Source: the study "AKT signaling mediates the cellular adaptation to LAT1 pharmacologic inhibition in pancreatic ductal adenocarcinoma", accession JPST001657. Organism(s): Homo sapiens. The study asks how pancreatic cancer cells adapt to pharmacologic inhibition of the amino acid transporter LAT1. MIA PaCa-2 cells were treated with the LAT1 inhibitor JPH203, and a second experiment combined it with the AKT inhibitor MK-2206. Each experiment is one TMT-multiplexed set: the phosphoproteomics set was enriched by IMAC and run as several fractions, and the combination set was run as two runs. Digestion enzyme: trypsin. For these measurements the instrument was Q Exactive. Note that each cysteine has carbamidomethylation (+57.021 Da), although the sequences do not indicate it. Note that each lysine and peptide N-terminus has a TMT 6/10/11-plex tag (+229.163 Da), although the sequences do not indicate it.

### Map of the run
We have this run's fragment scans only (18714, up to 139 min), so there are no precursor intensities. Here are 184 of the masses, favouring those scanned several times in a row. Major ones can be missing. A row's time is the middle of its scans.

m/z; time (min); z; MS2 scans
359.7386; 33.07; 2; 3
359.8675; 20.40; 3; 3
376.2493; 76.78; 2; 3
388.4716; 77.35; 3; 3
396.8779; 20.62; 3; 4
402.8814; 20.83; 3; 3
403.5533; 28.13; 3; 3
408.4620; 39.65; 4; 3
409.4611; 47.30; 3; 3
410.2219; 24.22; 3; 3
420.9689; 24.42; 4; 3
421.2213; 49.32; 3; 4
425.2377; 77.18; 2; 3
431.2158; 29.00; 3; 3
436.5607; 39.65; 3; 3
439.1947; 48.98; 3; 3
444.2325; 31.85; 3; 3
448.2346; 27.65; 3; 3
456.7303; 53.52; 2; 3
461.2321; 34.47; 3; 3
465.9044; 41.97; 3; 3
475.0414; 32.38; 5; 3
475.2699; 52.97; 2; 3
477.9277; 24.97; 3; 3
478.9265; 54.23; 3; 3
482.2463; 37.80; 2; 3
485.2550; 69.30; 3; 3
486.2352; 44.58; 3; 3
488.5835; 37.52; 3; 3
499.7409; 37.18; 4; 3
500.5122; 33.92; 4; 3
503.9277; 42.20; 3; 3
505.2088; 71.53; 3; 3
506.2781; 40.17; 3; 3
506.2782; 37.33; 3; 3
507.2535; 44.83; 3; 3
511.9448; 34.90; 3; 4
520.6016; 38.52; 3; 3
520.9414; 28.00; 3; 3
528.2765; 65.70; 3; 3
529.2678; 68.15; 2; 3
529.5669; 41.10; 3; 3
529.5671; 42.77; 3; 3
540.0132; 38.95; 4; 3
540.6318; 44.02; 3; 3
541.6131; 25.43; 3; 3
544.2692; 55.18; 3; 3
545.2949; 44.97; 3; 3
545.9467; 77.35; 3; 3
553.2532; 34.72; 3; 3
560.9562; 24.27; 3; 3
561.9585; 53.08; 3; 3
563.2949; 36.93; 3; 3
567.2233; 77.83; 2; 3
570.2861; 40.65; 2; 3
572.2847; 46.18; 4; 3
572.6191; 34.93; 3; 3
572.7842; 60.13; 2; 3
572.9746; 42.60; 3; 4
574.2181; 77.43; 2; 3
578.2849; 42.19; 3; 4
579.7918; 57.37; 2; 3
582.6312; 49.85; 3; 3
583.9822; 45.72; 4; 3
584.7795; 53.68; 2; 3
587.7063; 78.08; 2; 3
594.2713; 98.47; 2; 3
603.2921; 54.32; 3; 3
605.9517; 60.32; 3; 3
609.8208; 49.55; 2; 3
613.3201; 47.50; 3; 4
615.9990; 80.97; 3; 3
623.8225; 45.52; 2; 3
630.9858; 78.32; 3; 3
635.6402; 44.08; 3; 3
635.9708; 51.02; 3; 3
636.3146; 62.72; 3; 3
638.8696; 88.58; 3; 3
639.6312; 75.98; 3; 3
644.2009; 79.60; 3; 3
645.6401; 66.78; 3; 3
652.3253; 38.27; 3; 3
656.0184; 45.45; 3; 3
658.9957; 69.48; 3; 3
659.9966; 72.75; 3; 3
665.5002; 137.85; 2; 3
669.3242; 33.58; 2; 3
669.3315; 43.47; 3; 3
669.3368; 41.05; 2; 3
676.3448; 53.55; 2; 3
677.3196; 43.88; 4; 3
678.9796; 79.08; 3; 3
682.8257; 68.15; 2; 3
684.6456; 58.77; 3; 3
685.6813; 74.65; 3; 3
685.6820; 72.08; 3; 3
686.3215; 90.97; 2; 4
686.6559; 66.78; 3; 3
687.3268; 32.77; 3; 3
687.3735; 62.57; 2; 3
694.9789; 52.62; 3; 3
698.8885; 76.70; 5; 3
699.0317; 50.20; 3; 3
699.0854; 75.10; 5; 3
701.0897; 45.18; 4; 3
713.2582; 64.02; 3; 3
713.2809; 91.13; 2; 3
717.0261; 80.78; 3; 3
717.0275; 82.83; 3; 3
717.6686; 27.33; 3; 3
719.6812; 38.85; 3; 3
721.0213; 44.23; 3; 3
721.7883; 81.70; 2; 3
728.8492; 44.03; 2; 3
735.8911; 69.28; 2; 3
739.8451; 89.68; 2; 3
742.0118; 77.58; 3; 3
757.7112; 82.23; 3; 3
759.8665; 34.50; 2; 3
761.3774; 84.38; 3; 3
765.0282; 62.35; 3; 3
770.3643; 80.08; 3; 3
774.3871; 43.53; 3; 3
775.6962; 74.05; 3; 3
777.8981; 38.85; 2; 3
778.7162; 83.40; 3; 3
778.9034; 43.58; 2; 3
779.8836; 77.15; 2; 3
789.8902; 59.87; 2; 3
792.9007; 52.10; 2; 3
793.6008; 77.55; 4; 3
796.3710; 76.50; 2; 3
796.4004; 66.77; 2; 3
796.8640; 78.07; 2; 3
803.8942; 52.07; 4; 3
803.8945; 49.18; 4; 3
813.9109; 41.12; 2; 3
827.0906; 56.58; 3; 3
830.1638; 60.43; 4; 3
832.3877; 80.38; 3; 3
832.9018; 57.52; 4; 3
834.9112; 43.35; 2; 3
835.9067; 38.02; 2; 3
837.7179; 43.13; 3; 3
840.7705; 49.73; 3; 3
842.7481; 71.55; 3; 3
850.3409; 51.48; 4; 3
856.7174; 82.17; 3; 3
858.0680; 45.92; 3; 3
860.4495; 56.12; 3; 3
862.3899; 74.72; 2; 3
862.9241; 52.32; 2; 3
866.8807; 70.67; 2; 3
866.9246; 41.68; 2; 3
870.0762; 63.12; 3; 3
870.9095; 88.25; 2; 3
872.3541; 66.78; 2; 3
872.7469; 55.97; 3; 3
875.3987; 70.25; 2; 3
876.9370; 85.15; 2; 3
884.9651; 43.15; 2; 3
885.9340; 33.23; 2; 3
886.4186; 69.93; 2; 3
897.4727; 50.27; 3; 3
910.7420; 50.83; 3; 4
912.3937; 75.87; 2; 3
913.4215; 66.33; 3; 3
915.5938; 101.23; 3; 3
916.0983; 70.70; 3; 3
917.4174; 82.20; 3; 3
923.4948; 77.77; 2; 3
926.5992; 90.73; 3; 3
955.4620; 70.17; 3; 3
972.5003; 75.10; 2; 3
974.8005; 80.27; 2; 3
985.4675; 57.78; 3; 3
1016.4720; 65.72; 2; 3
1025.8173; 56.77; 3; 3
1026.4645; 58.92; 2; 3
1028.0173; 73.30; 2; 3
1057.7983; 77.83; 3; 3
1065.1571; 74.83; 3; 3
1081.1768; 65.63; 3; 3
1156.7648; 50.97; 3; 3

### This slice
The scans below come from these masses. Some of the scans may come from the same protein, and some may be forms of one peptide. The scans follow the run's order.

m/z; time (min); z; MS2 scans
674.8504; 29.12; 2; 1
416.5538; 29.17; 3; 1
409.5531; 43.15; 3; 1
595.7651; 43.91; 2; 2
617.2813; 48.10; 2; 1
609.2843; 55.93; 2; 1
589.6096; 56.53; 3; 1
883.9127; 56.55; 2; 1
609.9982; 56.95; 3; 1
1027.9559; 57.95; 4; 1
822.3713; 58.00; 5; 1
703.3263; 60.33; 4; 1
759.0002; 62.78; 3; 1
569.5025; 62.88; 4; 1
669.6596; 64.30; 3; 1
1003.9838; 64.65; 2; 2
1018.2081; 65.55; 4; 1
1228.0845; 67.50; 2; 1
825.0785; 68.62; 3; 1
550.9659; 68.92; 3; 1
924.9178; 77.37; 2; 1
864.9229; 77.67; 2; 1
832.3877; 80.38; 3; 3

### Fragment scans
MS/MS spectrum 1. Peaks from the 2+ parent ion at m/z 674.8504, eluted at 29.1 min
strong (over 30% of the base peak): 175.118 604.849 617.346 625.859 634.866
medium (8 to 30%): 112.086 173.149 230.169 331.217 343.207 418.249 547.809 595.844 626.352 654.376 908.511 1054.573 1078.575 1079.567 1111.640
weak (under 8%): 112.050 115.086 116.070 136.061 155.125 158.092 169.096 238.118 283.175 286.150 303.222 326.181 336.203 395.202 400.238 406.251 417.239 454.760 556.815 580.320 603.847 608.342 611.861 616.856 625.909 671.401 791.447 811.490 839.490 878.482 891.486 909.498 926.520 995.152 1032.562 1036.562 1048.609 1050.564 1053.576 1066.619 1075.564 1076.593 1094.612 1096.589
Peptide call: TSPRPAS[+79.9663]PAR (99%)
Peak annotations: 112.086 [immonium R-NH3]; 158.092 [y1-NH3]; 175.118 [y1]; 230.169 [tag ion]; 303.222 [a1]; 326.181 [y3-NH3]; 331.217 [b1]; 343.207 [y3]; 400.238 [b2-H2O]; 417.239 [y8-H3PO4(2+)]; 418.249 [b2]; 454.760 [b7-H3PO4(2+)]; 580.320 [y6-H3PO4]; 625.859 [precursor-H3PO4(2+)]; 654.376 [b4-NH3]; 671.401 [b4]; 811.490 [a6]; 839.490 [b6]; 908.511 [b7-H3PO4]; 1076.593 [b9-H3PO4]

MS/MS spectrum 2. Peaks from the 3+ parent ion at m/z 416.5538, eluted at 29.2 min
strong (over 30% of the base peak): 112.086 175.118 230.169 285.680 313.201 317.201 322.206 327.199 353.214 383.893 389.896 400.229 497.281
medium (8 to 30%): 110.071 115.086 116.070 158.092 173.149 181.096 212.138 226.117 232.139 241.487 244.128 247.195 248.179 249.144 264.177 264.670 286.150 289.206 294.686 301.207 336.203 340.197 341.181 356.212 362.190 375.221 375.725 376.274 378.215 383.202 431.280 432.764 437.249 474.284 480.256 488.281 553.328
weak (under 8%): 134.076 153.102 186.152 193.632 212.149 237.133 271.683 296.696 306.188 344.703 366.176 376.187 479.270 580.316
Peptide call: SPRT[+79.9663]PPQR (99%)
Peak annotations: 112.086 [immonium R-NH3]; 158.092 [y1-NH3]; 175.118 [y1]; 226.117 [int(PQ)]; 230.169 [tag ion]; 249.144 [y4(2+)]; 285.680 [b3(2+)]; 286.150 [y2-NH3]; 289.206 [a1]; 317.201 [b1]; 327.199 [b4-H3PO4(2+)]; 375.725 [b5-H3PO4(2+)]; 376.187 [b4(2+)]; 383.202 [y3-NH3]; 383.893 [precursor-H3PO4(3+)]; 400.229 [y3]; 479.270 [y4-H2O]; 480.256 [y4-NH3]; 488.281 [b7-H3PO4(2+)]; 497.281 [y4]; 553.328 [b3-NH3]; 580.316 [y5-H3PO4]

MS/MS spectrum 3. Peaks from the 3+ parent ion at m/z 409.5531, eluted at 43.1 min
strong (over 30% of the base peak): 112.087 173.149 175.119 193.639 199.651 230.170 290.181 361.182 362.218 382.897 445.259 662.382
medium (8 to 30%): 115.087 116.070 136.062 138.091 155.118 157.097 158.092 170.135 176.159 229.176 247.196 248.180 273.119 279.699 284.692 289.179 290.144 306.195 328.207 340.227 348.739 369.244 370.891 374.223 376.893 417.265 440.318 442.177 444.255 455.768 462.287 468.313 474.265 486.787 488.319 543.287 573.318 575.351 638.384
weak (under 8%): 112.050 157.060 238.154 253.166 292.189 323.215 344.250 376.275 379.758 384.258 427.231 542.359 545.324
Peptide call: RVTS[+79.9663]IADR (75%); RVT[+79.9663]SIADR (20%)
Peak annotations for the leading candidate: 112.087 [immonium R-NH3]; 158.092 [y1-NH3]; 175.119 [y1]; 193.639 [b1(2+)]; 230.170 [tag ion]; 273.119 [y2-NH3]; 284.692 [b3-H2O(2+)]; 290.144 [y2]; 328.207 [b4-H3PO4(2+)]; 361.182 [y3]; 376.893 [precursor-H3PO4(3+)]; 468.313 [b2-NH3]; 474.265 [y4]; 543.287 [y5-H3PO4]

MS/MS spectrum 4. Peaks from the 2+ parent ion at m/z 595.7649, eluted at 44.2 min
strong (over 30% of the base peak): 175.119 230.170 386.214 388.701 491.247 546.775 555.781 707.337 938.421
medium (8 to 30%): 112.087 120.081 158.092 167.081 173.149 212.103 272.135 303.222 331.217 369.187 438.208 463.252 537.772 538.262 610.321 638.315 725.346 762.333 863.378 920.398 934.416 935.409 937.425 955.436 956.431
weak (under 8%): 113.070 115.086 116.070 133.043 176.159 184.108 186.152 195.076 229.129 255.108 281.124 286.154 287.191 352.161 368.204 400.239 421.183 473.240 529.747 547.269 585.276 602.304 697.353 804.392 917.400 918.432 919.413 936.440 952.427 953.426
Peptide call: TCFS[+79.9663]PNR (99%)
Peak annotations: 112.087 [immonium R-NH3]; 120.081 [immonium F]; 133.043 [immonium C(cam)]; 158.092 [y1-NH3]; 175.119 [y1]; 184.108 [int(PN-CO)]; 212.103 [int(PN)]; 230.170 [tag ion]; 272.135 [y2-NH3]; 303.222 [a1]; 331.217 [b1]; 368.204 [y3-H2O]; 369.187 [y3-NH3]; 386.214 [y3]; 463.252 [a2]; 473.240 [b2-H2O]; 491.247 [b2]; 546.775 [precursor-H3PO4(2+)]; 602.304 [y5-H3PO4]; 610.321 [a3]; 638.315 [b3]; 707.337 [b4-H3PO4]; 762.333 [y6-H3PO4]; 804.392 [b5-H3PO4]; 918.432 [b6-H3PO4]

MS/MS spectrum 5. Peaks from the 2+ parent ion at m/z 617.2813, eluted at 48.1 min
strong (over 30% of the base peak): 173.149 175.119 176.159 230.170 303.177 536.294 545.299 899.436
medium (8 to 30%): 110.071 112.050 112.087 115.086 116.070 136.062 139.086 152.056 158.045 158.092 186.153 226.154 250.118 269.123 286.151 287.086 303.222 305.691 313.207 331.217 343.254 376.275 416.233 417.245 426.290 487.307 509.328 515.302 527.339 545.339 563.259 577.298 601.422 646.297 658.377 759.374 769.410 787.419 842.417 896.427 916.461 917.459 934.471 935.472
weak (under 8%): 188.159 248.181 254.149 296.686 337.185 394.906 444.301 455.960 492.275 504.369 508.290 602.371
Peptide call: T[+79.9663]LM[+15.9949]MEQR (85%); T[+79.9663]LMM[+15.9949]EQR (5%)
Peak annotations for the leading candidate: 112.087 [immonium R-NH3]; 158.092 [y1-NH3]; 175.119 [y1]; 230.170 [tag ion]; 286.151 [y2-NH3]; 303.177 [y2]; 426.290 [b2-H3PO4]; 563.259 [y4]; 646.297 [y5-CH4SO]

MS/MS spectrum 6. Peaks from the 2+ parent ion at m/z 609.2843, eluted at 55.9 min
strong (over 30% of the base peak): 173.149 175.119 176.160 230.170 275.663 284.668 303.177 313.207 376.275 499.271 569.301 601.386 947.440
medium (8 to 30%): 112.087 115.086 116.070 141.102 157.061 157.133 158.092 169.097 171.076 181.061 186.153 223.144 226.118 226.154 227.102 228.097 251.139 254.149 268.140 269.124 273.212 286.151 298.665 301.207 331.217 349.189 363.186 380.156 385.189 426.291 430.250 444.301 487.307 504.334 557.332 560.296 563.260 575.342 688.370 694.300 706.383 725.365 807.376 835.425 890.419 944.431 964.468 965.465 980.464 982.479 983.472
Relative to scan 5, the neutral mass is about 15.99 Da lighter. Recurring here: that scan's y1, y2 and y4.
Peptide call: T[+79.9663]LMMEQR (99%)
Peak annotations: 112.087 [immonium R-NH3]; 158.092 [y1-NH3]; 175.119 [y1]; 230.170 [tag ion]; 286.151 [y2-NH3]; 303.177 [y2]; 426.291 [b2-H3PO4]; 557.332 [b3-H3PO4]; 560.296 [precursor-H3PO4(2+)]; 563.260 [y4]; 688.370 [b4-H3PO4]; 694.300 [y5]; 807.376 [y6]

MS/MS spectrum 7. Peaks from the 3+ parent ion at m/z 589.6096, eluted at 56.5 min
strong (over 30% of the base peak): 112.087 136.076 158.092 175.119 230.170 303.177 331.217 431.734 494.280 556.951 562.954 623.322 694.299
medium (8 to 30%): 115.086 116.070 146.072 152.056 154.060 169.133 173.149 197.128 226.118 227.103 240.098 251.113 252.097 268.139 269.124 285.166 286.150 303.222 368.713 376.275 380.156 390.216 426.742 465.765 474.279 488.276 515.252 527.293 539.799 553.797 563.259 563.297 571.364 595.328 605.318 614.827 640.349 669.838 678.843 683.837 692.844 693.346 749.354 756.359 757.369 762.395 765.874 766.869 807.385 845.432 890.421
Compared with scan 6, the neutral mass is about 549.25 Da heavier. Shared peaks include scan 6's y1, y2, y4, y5 and y6.
Peptide call: TYERT[+79.9663]LMMEQR (99%)
Peak annotations: 112.087 [immonium R-NH3]; 136.076 [immonium Y]; 158.092 [y1-NH3]; 175.119 [y1]; 230.170 [tag ion]; 285.166 [y2-H2O]; 286.150 [y2-NH3]; 303.177 [y2]; 303.222 [a1]; 331.217 [b1]; 390.216 [b4(2+)]; 431.734 [b5-H3PO4(2+)]; 488.276 [b6-H3PO4(2+)]; 494.280 [b2]; 553.797 [b7-H3PO4(2+)]; 556.951 [precursor-H3PO4(3+)]; 563.259 [y4]; 595.328 [a3]; 605.318 [b3-H2O]; 623.322 [b3]; 683.837 [b9-H3PO4(2+)]; 694.299 [y5]; 762.395 [b4-NH3]; 807.385 [y6]; 890.421 [y7-H3PO4]

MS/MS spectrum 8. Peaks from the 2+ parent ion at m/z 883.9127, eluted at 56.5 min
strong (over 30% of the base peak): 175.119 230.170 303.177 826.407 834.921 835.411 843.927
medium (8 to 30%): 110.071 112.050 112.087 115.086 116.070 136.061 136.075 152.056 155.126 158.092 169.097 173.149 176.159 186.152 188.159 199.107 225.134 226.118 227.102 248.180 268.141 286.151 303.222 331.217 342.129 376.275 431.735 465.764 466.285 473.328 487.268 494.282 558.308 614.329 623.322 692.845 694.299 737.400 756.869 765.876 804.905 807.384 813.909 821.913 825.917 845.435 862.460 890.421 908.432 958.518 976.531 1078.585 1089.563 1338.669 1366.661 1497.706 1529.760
The same neutral mass as scan 7, in a different charge state and at about the same time. The peaks in common include that scan's b1, b2, b3, y1, y2, y5 and y6.
Peptide call: TYERT[+79.9663]LMMEQR (99%)
Peak annotations: 112.087 [immonium R-NH3]; 136.075 [immonium Y]; 158.092 [y1-NH3]; 175.119 [y1]; 230.170 [tag ion]; 286.151 [y2-NH3]; 303.177 [y2]; 303.222 [a1]; 331.217 [b1]; 431.735 [b5-H3PO4(2+)]; 466.285 [a2]; 494.282 [b2]; 623.322 [b3]; 694.299 [y5]; 807.384 [y6]; 834.921 [precursor-H3PO4(2+)]; 862.460 [b5-H3PO4]; 890.421 [y7-H3PO4]; 1366.661 [b9-H3PO4]

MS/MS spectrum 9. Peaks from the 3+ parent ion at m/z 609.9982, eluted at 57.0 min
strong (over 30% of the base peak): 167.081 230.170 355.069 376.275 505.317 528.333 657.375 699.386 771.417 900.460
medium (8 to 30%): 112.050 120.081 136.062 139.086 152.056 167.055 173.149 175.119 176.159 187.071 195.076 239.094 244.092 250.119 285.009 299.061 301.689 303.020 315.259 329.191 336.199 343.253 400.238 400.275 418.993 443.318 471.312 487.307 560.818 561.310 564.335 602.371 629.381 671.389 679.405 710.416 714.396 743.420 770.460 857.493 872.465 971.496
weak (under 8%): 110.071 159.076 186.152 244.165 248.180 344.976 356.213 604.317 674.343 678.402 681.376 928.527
Peptide call: none found

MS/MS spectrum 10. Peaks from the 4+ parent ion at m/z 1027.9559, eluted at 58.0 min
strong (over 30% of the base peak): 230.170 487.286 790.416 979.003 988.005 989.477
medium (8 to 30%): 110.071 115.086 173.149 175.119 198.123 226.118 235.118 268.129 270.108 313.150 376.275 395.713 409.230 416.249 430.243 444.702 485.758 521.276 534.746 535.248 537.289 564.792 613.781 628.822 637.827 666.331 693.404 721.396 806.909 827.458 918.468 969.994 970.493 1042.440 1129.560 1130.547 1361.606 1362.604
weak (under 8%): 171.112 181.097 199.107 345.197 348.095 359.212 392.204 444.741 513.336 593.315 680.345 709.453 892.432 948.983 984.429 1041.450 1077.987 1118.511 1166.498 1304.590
Peptide call: WAPHS[+79.9663]PTASQPQSPGDPTSLEEHGGEEPPEEQPHR picked at isotope +1 (75%); WAPHS[+79.9663]PTASQPQ[+0.9840]SPGDPTSLEEHGGEEPPEEQPHR (10%)
Peak annotations for the leading candidate: 110.071 [immonium H]; 175.119 [y1]; 230.170 [tag ion]; 270.108 [int(PGD)]; 313.150 [int(SQP)]; 392.204 [y3-NH3]; 395.713 [b5-H3PO4(2+)]; 409.230 [y3]; 416.249 [b1]; 444.702 [b5(2+)]; 487.286 [b2]; 534.746 [b7-H2O(2+)]; 535.248 [b7-H2O(2+) 13C]; 537.289 [y4]; 613.781 [b9-H2O(2+)]; 637.827 [b10-H3PO4(2+)]; 666.331 [y5]; 693.404 [a4]; 721.396 [b4]; 790.416 [b5-H3PO4]; 892.432 [y7]; 984.429 [y27(3+)]; 989.477 [y8]; 1077.987 [y19(2+)]; 1118.511 [y9]; 1304.590 [y11]; 1361.606 [y12]; 1362.604 [y12 13C]

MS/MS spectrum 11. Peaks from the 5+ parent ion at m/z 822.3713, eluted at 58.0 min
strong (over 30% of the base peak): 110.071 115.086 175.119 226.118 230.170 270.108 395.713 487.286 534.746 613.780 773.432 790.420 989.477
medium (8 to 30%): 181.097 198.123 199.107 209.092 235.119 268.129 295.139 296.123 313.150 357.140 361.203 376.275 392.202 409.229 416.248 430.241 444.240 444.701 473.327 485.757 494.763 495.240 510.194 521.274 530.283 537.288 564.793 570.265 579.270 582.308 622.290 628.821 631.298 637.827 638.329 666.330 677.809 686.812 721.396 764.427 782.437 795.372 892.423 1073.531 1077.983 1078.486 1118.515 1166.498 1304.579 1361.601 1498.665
Peptide call: WAPHS[+79.9663]PTASQPQSPGDPTSLEEHGGEEPPEEQPHR (99%)
Peak annotations: 110.071 [immonium H]; 175.119 [y1]; 181.097 [int(PT-H2O)]; 198.123 [int(QP-CO)]; 199.107 [int(PT)]; 226.118 [int(QP)]; 230.170 [tag ion]; 235.119 [int(PH)]; 270.108 [int(PGD)]; 295.139 [int(SQP-H2O)]; 313.150 [int(SQP)]; 357.140 [int(SPGD)]; 361.203 [b4(2+)]; 392.202 [y3-NH3]; 395.713 [b5-H3PO4(2+)]; 409.229 [y3]; 416.248 [b1]; 444.240 [b6-H3PO4(2+)]; 444.701 [b5(2+)]; 487.286 [b2]; 494.763 [b7-H3PO4(2+)]; 495.240 [y8(2+)]; 530.283 [b8-H3PO4(2+)]; 534.746 [b7-H2O(2+)]; 537.288 [y4]; 570.265 [b8-H2O(2+)]; 579.270 [b8(2+)]; 613.780 [b9-H2O(2+)]; 637.827 [b10-H3PO4(2+)]; 638.329 [b10-H3PO4(2+) 13C]; 666.330 [y5]; 677.809 [b10-H2O(2+)]; 686.812 [b10(2+)]; 721.396 [b4]; 790.420 [b5-H3PO4]; 795.372 [y6]; 892.423 [y7]; 989.477 [y8]; 1077.983 [y19(2+)]; 1078.486 [y19(2+) 13C]; 1118.515 [y9]; 1304.579 [y11]; 1361.601 [y12]; 1498.665 [y13]

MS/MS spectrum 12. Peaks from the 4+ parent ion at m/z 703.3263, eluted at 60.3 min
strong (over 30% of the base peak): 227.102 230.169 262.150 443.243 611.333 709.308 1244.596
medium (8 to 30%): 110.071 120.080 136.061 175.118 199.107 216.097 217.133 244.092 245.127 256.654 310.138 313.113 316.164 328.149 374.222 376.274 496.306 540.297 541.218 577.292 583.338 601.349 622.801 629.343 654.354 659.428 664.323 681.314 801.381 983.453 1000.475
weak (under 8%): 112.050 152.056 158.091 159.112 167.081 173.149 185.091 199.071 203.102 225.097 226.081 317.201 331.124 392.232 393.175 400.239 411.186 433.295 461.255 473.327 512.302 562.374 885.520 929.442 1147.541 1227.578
Peptide call: SGS[+79.9663]PAPETTNESVPFAQHSSLDSR (95%)
Peak annotations: 110.071 [immonium H]; 120.080 [immonium F]; 158.091 [y1-NH3]; 175.118 [y1]; 185.091 [int(TT-H2O)]; 199.107 [int(PE-CO)]; 203.102 [int(TT)]; 216.097 [int(TN)]; 217.133 [int(PF-CO)]; 225.097 [int(HS)]; 226.081 [int(NE-H2O)]; 227.102 [int(PE)]; 230.169 [tag ion]; 244.092 [int(NE)]; 245.127 [int(PF)]; 262.150 [y2]; 310.138 [int(PET-H2O)]; 313.113 [int(NES-H2O)]; 316.164 [int(PFA)]; 317.201 [b1]; 328.149 [int(PET)]; 331.124 [int(NES)]; 374.222 [b2]; 443.243 [b3-H3PO4]; 540.297 [b4-H3PO4]; 541.218 [b3]; 577.292 [y5]; 611.333 [b5-H3PO4]; 622.801 [y11(2+)]; 664.323 [y6]; 681.314 [a5]; 709.308 [b5]; 801.381 [y7]; 929.442 [y8]; 983.453 [y9-NH3]; 1000.475 [y9]; 1147.541 [y10]; 1227.578 [y11-NH3]; 1244.596 [y11]

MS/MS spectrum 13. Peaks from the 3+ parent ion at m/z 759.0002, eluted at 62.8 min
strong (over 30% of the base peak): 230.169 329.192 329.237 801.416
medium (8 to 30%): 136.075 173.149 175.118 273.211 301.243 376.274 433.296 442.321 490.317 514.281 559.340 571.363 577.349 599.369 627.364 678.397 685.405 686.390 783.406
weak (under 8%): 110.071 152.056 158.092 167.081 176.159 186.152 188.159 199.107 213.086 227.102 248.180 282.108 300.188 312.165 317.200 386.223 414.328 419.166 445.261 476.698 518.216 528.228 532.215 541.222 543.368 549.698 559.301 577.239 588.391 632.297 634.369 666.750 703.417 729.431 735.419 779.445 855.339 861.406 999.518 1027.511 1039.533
Peptide call: VLPDY[+79.9663]SGWSCS[+79.9663]SGNK (30%); VLPDYS[+79.9663]GWSCS[+79.9663]SGNK (15%); VLPDY[+79.9663]SGWS[+79.9663]CSSGNK (15%); VLPDYSGWS[+79.9663]CS[+79.9663]SGNK (10%)
Peak annotations for the leading candidate: 136.075 [immonium Y]; 230.169 [tag ion]; 301.243 [a1]; 329.237 [b1]; 376.274 [y1]; 414.328 [a2]; 442.321 [b2]; 490.317 [y2]; 634.369 [y4]

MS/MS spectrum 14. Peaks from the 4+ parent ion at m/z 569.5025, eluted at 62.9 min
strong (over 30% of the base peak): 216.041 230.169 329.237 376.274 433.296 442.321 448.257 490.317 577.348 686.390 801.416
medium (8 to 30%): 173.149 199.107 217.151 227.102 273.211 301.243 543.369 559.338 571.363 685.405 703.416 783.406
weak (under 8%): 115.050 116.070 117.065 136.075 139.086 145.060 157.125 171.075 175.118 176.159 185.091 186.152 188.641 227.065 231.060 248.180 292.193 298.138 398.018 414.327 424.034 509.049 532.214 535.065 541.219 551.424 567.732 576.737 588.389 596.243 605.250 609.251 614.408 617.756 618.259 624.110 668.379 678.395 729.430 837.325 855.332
Peptide call: VLPDYS[+79.9663]GWSCS[+79.9663]SGNK (20%); VLPDYS[+79.9663]GWSCSS[+79.9663]GNK (15%); VLPDY[+79.9663]SGWSCSS[+79.9663]GNK (15%); VLPDY[+79.9663]SGWSCS[+79.9663]SGNK (10%)
Peak annotations for the leading candidate: 136.075 [immonium Y]; 188.641 [y1(2+)]; 230.169 [tag ion]; 301.243 [a1]; 329.237 [b1]; 376.274 [y1]; 414.327 [a2]; 442.321 [b2]; 490.317 [y2]; 617.756 [y8(2+)]

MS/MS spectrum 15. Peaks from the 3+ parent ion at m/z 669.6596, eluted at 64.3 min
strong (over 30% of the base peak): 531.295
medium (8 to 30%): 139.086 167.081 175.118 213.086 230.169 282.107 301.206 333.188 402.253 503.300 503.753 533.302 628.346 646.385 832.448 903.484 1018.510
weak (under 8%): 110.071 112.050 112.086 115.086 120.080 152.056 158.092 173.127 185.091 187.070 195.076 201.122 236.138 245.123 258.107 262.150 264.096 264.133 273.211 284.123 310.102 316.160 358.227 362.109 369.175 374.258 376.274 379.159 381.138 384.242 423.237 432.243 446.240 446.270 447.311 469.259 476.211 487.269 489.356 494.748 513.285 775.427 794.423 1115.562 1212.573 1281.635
Peptide call: ATEPPS[+79.9663]PDAGELSLASR (99%)
Peak annotations: 112.086 [immonium R-NH3]; 158.092 [y1-NH3]; 173.127 [int(LS-CO)]; 175.118 [y1]; 185.091 [int(PD-CO)]; 187.070 [int(DA)]; 201.122 [int(LS)]; 213.086 [int(PD)]; 230.169 [tag ion]; 245.123 [y2-NH3]; 258.107 [int(AGE)]; 262.150 [y2]; 273.211 [a1]; 284.123 [int(PDA)]; 301.206 [b1]; 316.160 [y3-NH3]; 333.188 [y3]; 362.109 [int(PPS[+79.9663])]; 374.258 [a2]; 384.242 [b2-H2O]; 402.253 [b2]; 446.270 [y4]; 503.300 [a3]; 513.285 [b3-H2O]; 531.295 [b3]; 533.302 [y5]; 628.346 [b4]; 646.385 [y6]; 775.427 [y7]; 794.423 [b6-H3PO4]; 832.448 [y8]; 903.484 [y9]; 1018.510 [y10]; 1115.562 [y11]; 1281.635 [y13-H3PO4]

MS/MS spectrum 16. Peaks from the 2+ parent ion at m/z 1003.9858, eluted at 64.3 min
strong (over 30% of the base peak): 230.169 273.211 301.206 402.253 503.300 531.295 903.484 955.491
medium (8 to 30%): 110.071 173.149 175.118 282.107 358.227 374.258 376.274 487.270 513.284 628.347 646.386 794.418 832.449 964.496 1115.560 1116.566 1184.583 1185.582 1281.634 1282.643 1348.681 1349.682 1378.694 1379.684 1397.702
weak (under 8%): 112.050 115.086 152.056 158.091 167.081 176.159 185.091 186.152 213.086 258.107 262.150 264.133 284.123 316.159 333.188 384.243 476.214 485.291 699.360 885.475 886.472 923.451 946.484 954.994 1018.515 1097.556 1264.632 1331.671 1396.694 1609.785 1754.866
The same neutral mass as scan 15, at another charge and at about the same time. Shared peaks include scan 15's y1, y2, y3, y6, y8, y9, y10 and y11.
Peptide call: ATEPPS[+79.9663]PDAGELSLASR (99%)
Peak annotations: 158.091 [y1-NH3]; 175.118 [y1]; 185.091 [int(PD-CO)]; 213.086 [int(PD)]; 230.169 [tag ion]; 258.107 [int(AGE)]; 262.150 [y2]; 273.211 [a1]; 284.123 [int(PDA)]; 301.206 [b1]; 316.159 [y3-NH3]; 333.188 [y3]; 374.258 [a2]; 384.243 [b2-H2O]; 402.253 [b2]; 503.300 [a3]; 513.284 [b3-H2O]; 531.295 [b3]; 628.347 [b4]; 646.386 [y6]; 794.418 [b6-H3PO4]; 832.449 [y8]; 885.475 [y9-H2O]; 886.472 [y9-H2O 13C]; 903.484 [y9]; 954.994 [precursor-H3PO4(2+)]; 1018.515 [y10]; 1097.556 [y11-H2O]; 1115.560 [y11]; 1116.566 [y11 13C]; 1184.583 [y12-H3PO4]; 1281.634 [y13-H3PO4]; 1282.643 [y13-H3PO4 13C]; 1378.694 [y14-H3PO4]

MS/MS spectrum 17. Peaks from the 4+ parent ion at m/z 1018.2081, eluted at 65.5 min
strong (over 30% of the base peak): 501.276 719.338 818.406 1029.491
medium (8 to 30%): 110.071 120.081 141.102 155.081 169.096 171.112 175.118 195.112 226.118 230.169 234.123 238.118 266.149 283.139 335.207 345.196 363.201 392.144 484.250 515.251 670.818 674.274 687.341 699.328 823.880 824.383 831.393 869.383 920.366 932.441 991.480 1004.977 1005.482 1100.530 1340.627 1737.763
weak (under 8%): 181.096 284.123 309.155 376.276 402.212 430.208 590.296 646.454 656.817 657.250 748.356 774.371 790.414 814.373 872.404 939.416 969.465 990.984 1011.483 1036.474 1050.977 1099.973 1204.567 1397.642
Peptide call: DTGSEVPSGSGHGPCT[+79.9663]PPPAPANFEDVAPTGSGEPGATR (90%)
Peak annotations: 110.071 [immonium H]; 120.081 [immonium F]; 141.102 [int(PA-CO)]; 155.081 [int(GP)]; 169.096 [int(PA)]; 171.112 [int(VA)]; 175.118 [y1]; 195.112 [int(PP)]; 226.118 [int(PGA)]; 230.169 [tag ion]; 266.149 [int(PPA)]; 283.139 [int(PAN)]; 284.123 [int(GEP)]; 345.196 [b1]; 363.201 [int(PPPA)]; 392.144 [int(FED)]; 430.208 [int(PANF)]; 484.250 [y5-NH3]; 501.276 [y5]; 515.251 [y11(2+)]; 590.296 [b4]; 670.818 [b12(2+)]; 674.274 [int(PANFED)]; 687.341 [y7]; 699.328 [b13(2+)]; 719.338 [b5]; 774.371 [y8]; 790.414 [a6]; 814.373 [y9-NH3]; 818.406 [b6]; 831.393 [y9]; 869.383 [b16-H3PO4(2+)]; 932.441 [y10]; 1011.483 [y11-H2O]; 1029.491 [y11]; 1100.530 [y12]; 1340.627 [b12]; 1397.642 [b13]; 1737.763 [b16-H3PO4]

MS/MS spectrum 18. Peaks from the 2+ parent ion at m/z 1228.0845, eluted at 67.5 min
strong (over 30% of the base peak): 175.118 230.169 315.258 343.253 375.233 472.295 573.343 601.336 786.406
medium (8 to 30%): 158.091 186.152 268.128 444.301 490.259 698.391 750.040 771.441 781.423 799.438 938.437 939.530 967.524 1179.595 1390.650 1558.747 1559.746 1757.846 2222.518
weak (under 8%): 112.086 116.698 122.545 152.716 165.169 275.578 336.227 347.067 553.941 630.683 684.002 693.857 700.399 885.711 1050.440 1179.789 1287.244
Peptide call: LEEPTPAPSTSYS[+79.9663]PQADSLR (65%); LEEPTPAPS[+79.9663]TSYSPQADSLR (10%); LEEPTPAPSTS[+79.9663]YSPQADSLR (10%); LEEPTPAPST[+79.9663]SYSPQADSLR (10%)
Peak annotations for the leading candidate: 112.086 [immonium R-NH3]; 158.091 [y1-NH3]; 175.118 [y1]; 230.169 [tag ion]; 315.258 [a1]; 343.253 [b1]; 375.233 [y3]; 444.301 [a2]; 472.295 [b2]; 490.259 [y4]; 573.343 [a3]; 601.336 [b3]; 698.391 [b4]; 771.441 [a5]; 781.423 [b5-H2O]; 786.406 [y7]; 799.438 [b5]; 939.530 [a7]; 967.524 [b7]; 1390.650 [y13-H3PO4]; 1558.747 [y15-H3PO4]

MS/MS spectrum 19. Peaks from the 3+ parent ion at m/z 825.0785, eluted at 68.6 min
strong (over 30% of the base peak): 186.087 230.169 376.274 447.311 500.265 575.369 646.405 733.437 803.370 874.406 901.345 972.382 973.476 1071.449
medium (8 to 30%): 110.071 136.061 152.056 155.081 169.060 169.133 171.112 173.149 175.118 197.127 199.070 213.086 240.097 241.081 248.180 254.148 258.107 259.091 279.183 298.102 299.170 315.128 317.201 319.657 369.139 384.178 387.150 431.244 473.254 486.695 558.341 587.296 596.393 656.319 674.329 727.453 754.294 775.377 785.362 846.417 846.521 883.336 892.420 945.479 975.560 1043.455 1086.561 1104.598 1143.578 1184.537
Peptide call: SNS[+79.9663]SSEAVLGQEELSAQAK (85%); SNSS[+79.9663]SEAVLGQEELSAQAK (10%)
Peak annotations for the leading candidate: 171.112 [int(AV)]; 186.087 [int(GQ)]; 230.169 [tag ion]; 240.097 [int(QE-H2O)]; 241.081 [int(EE-H2O)]; 258.107 [int(QE)]; 259.091 [int(EE)]; 299.170 [int(LGQ)]; 315.128 [int(GQE)]; 317.201 [b1]; 369.139 [int(QEE-H2O)]; 376.274 [y1]; 387.150 [int(QEE)]; 431.244 [b2]; 447.311 [y2]; 500.265 [b3-H3PO4]; 558.341 [y3-NH3]; 575.369 [y3]; 587.296 [b4-H3PO4]; 646.405 [y4]; 674.329 [b5-H3PO4]; 733.437 [y5]; 754.294 [b5-H2O]; 803.370 [b6-H3PO4]; 846.521 [y6]; 874.406 [b7-H3PO4]; 883.336 [b6-H2O]; 901.345 [b6]; 972.382 [b7]; 973.476 [b8-H3PO4]; 975.560 [y7]; 1043.455 [a8]; 1071.449 [b8]; 1086.561 [b9-H3PO4]; 1104.598 [y8]; 1143.578 [b10-H3PO4]; 1184.537 [b9]

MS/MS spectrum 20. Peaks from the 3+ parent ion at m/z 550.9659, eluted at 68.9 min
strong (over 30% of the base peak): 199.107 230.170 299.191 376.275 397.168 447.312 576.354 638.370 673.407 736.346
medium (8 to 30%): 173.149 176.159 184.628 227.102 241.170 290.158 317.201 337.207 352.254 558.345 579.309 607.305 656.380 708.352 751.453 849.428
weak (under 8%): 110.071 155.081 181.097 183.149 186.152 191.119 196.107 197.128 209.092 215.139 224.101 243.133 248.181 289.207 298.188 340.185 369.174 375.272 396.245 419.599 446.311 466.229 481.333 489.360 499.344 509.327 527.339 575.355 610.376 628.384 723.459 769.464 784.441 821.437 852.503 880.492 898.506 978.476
Peptide call: S[+79.9663]PLELEPEAK (99%)
Peak annotations: 199.107 [int(EP-CO)]; 209.092 [int(EP-H2O)]; 215.139 [int(LE-CO)]; 227.102 [int(EP)]; 230.170 [tag ion]; 243.133 [int(LE)]; 337.207 [y4(2+)]; 340.185 [int(PLE)]; 369.174 [a1]; 376.275 [y1]; 396.245 [b2-H3PO4]; 397.168 [b1]; 447.312 [y2]; 466.229 [a2]; 509.327 [b3-H3PO4]; 558.345 [y3-H2O]; 576.354 [y3]; 579.309 [a3]; 607.305 [b3]; 638.370 [b4-H3PO4]; 656.380 [y4-NH3]; 673.407 [y4]; 708.352 [a4]; 736.346 [b4]; 751.453 [b5-H3PO4]; 784.441 [y5-H2O]; 821.437 [a5]; 849.428 [b5]; 880.492 [b6-H3PO4]; 898.506 [y6-NH3]; 978.476 [b6]

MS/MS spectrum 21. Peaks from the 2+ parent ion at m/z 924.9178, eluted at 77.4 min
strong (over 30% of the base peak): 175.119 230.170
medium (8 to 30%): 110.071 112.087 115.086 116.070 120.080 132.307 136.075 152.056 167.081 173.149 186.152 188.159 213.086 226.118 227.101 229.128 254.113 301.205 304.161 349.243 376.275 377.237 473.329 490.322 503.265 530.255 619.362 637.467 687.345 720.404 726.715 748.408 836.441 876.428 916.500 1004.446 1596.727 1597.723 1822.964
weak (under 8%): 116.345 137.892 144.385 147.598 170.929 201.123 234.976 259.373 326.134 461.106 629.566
Peptide call: FLEES[+79.9663]VSMSPEER (45%); FLEESVSMS[+79.9663]PEER (40%); FLEESVS[+79.9663]MSPEER (10%)
Peak annotations for the leading candidate: 112.087 [immonium R-NH3]; 120.080 [immonium F]; 175.119 [y1]; 230.170 [tag ion]; 304.161 [y2]; 349.243 [a1]; 377.237 [b1]; 490.322 [b2]; 530.255 [y4]; 619.362 [b3]; 748.408 [b4]; 916.500 [b6-H3PO4]

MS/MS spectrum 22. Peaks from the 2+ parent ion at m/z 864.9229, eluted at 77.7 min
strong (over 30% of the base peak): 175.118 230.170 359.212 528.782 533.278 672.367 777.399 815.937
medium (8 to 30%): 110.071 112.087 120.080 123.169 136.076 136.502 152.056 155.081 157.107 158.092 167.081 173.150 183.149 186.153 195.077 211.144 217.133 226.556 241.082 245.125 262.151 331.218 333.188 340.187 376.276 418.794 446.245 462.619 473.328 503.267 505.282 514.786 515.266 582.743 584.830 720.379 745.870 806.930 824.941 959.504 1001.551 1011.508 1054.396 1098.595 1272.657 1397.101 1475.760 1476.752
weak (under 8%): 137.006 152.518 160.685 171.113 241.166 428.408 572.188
Peptide call: ESSPFLS[+79.9663]PLEASR (99%)
Peak annotations: 112.087 [immonium R-NH3]; 120.080 [immonium F]; 157.107 [y1-H2O]; 158.092 [y1-NH3]; 175.118 [y1]; 183.149 [int(PL-CO)]; 211.144 [int(PL)]; 230.170 [tag ion]; 245.125 [y2-NH3]; 262.151 [y2]; 331.218 [a1]; 333.188 [y3]; 340.187 [int(PLE)]; 359.212 [b1]; 446.245 [b2]; 505.282 [a3]; 515.266 [b3-H2O]; 533.278 [b3]; 672.367 [y6]; 777.399 [b5]; 815.937 [precursor-H3PO4(2+)]; 959.504 [b7-H3PO4]; 1098.595 [y10-H3PO4]; 1272.657 [y12-H3PO4]

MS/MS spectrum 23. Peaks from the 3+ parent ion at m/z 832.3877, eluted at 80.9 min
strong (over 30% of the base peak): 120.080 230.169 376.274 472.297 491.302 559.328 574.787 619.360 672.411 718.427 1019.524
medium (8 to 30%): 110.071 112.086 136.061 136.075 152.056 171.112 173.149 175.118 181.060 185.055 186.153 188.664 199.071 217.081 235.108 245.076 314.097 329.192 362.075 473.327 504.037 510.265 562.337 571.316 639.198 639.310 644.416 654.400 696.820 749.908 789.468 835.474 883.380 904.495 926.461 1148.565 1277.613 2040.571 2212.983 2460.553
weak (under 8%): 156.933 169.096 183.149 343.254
Peptide call: LESLYS[+79.9663]DEEDESAVGADK (99%)
Peak annotations: 136.075 [immonium Y]; 171.112 [int(AV)]; 199.071 [int(ES-H2O)]; 217.081 [int(ES)]; 230.169 [tag ion]; 245.076 [int(DE)]; 343.254 [b1]; 376.274 [y1]; 472.297 [b2]; 491.302 [y2]; 559.328 [b3]; 562.337 [y3]; 619.360 [y4]; 644.416 [a4]; 654.400 [b4-H2O]; 672.411 [b4]; 718.427 [y5]; 789.468 [y6]; 835.474 [b5]; 904.495 [b6-H3PO4]; 1019.524 [b7-H3PO4]; 1148.565 [b8-H3PO4]; 1277.613 [b9-H3PO4]

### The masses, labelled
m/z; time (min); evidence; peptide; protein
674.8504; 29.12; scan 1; TSPRPAS[+79.9663]PAR; SETD1A
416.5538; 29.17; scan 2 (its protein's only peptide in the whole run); SPRT[+79.9663]PPQR; UBXN2B (rests on one peptide)
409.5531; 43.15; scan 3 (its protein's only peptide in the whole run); RVTS[+79.9663]IADR (site uncertain); PRPS1 (or a close relative) (rests on one peptide)
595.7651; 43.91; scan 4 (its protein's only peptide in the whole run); TCFS[+79.9663]PNR; EIF3F (rests on one peptide)
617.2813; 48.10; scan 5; T[+79.9663]LM[+15.9949]MEQR (site uncertain); SLC12A4 (or a close relative)
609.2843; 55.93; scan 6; T[+79.9663]LMMEQR; SLC12A4 (or a close relative)
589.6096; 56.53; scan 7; TYERT[+79.9663]LMMEQR; SLC12A4 (or a close relative)
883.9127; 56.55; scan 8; TYERT[+79.9663]LMMEQR; SLC12A4 (or a close relative)
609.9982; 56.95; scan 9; not assigned; -
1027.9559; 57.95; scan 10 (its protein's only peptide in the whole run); WAPHS[+79.9663]PTASQPQSPGDPTSLEEHGGEEPPEEQPHR picked at isotope +1 (uncertain); MTCL1 (rests on one peptide)
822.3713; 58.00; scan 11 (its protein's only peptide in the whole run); WAPHS[+79.9663]PTASQPQSPGDPTSLEEHGGEEPPEEQPHR; MTCL1 (rests on one peptide)
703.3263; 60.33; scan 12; SGS[+79.9663]PAPETTNESVPFAQHSSLDSR; SETD1A
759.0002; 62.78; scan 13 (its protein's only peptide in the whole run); VLPDY[+79.9663]SGWSCS[+79.9663]SGNK (only a guess); TAFA4, if the peptide is right (rests on one peptide)
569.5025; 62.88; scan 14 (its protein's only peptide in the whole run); VLPDYS[+79.9663]GWSCS[+79.9663]SGNK (only a guess); TAFA4, if the peptide is right (rests on one peptide)
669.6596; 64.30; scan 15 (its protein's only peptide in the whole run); ATEPPS[+79.9663]PDAGELSLASR; SUPV3L1 (rests on one peptide)
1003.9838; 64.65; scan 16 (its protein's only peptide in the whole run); ATEPPS[+79.9663]PDAGELSLASR; SUPV3L1 (rests on one peptide)
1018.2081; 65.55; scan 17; DTGSEVPSGSGHGPCT[+79.9663]PPPAPANFEDVAPTGSGEPGATR; SETD1A
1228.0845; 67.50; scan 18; LEEPTPAPSTSYS[+79.9663]PQADSLR (site uncertain); TJP1
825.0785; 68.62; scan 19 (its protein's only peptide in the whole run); SNS[+79.9663]SSEAVLGQEELSAQAK (site uncertain); RAB11FIP5 (rests on one peptide)
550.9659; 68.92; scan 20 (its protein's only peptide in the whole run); S[+79.9663]PLELEPEAK; DDB2 (rests on one peptide)
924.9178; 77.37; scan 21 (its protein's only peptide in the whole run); FLEES[+79.9663]VSMSPEER (site uncertain); UCHL3 (rests on one peptide)
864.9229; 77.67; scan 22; ESSPFLS[+79.9663]PLEASR; SLC12A4
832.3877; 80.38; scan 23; LESLYS[+79.9663]DEEDESAVGADK; SLC12A4

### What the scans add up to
- Scans 1, 12 and 17: 3 peptides of Histone-lysine N-methyltransferase SETD1A (SETD1A, O15047). These scans cover residues 458-491 and 525-563 of its 1707 residues.
- Scans 5, 6, 7, 8, 22 and 23: 4 peptides of Solute carrier family 12 member 4 (SLC12A4, Q9UP95). These scans cover residues 45-57, 922-932 and 962-979 of its 1085 residues. 2 of the peptides could also come from a close relative.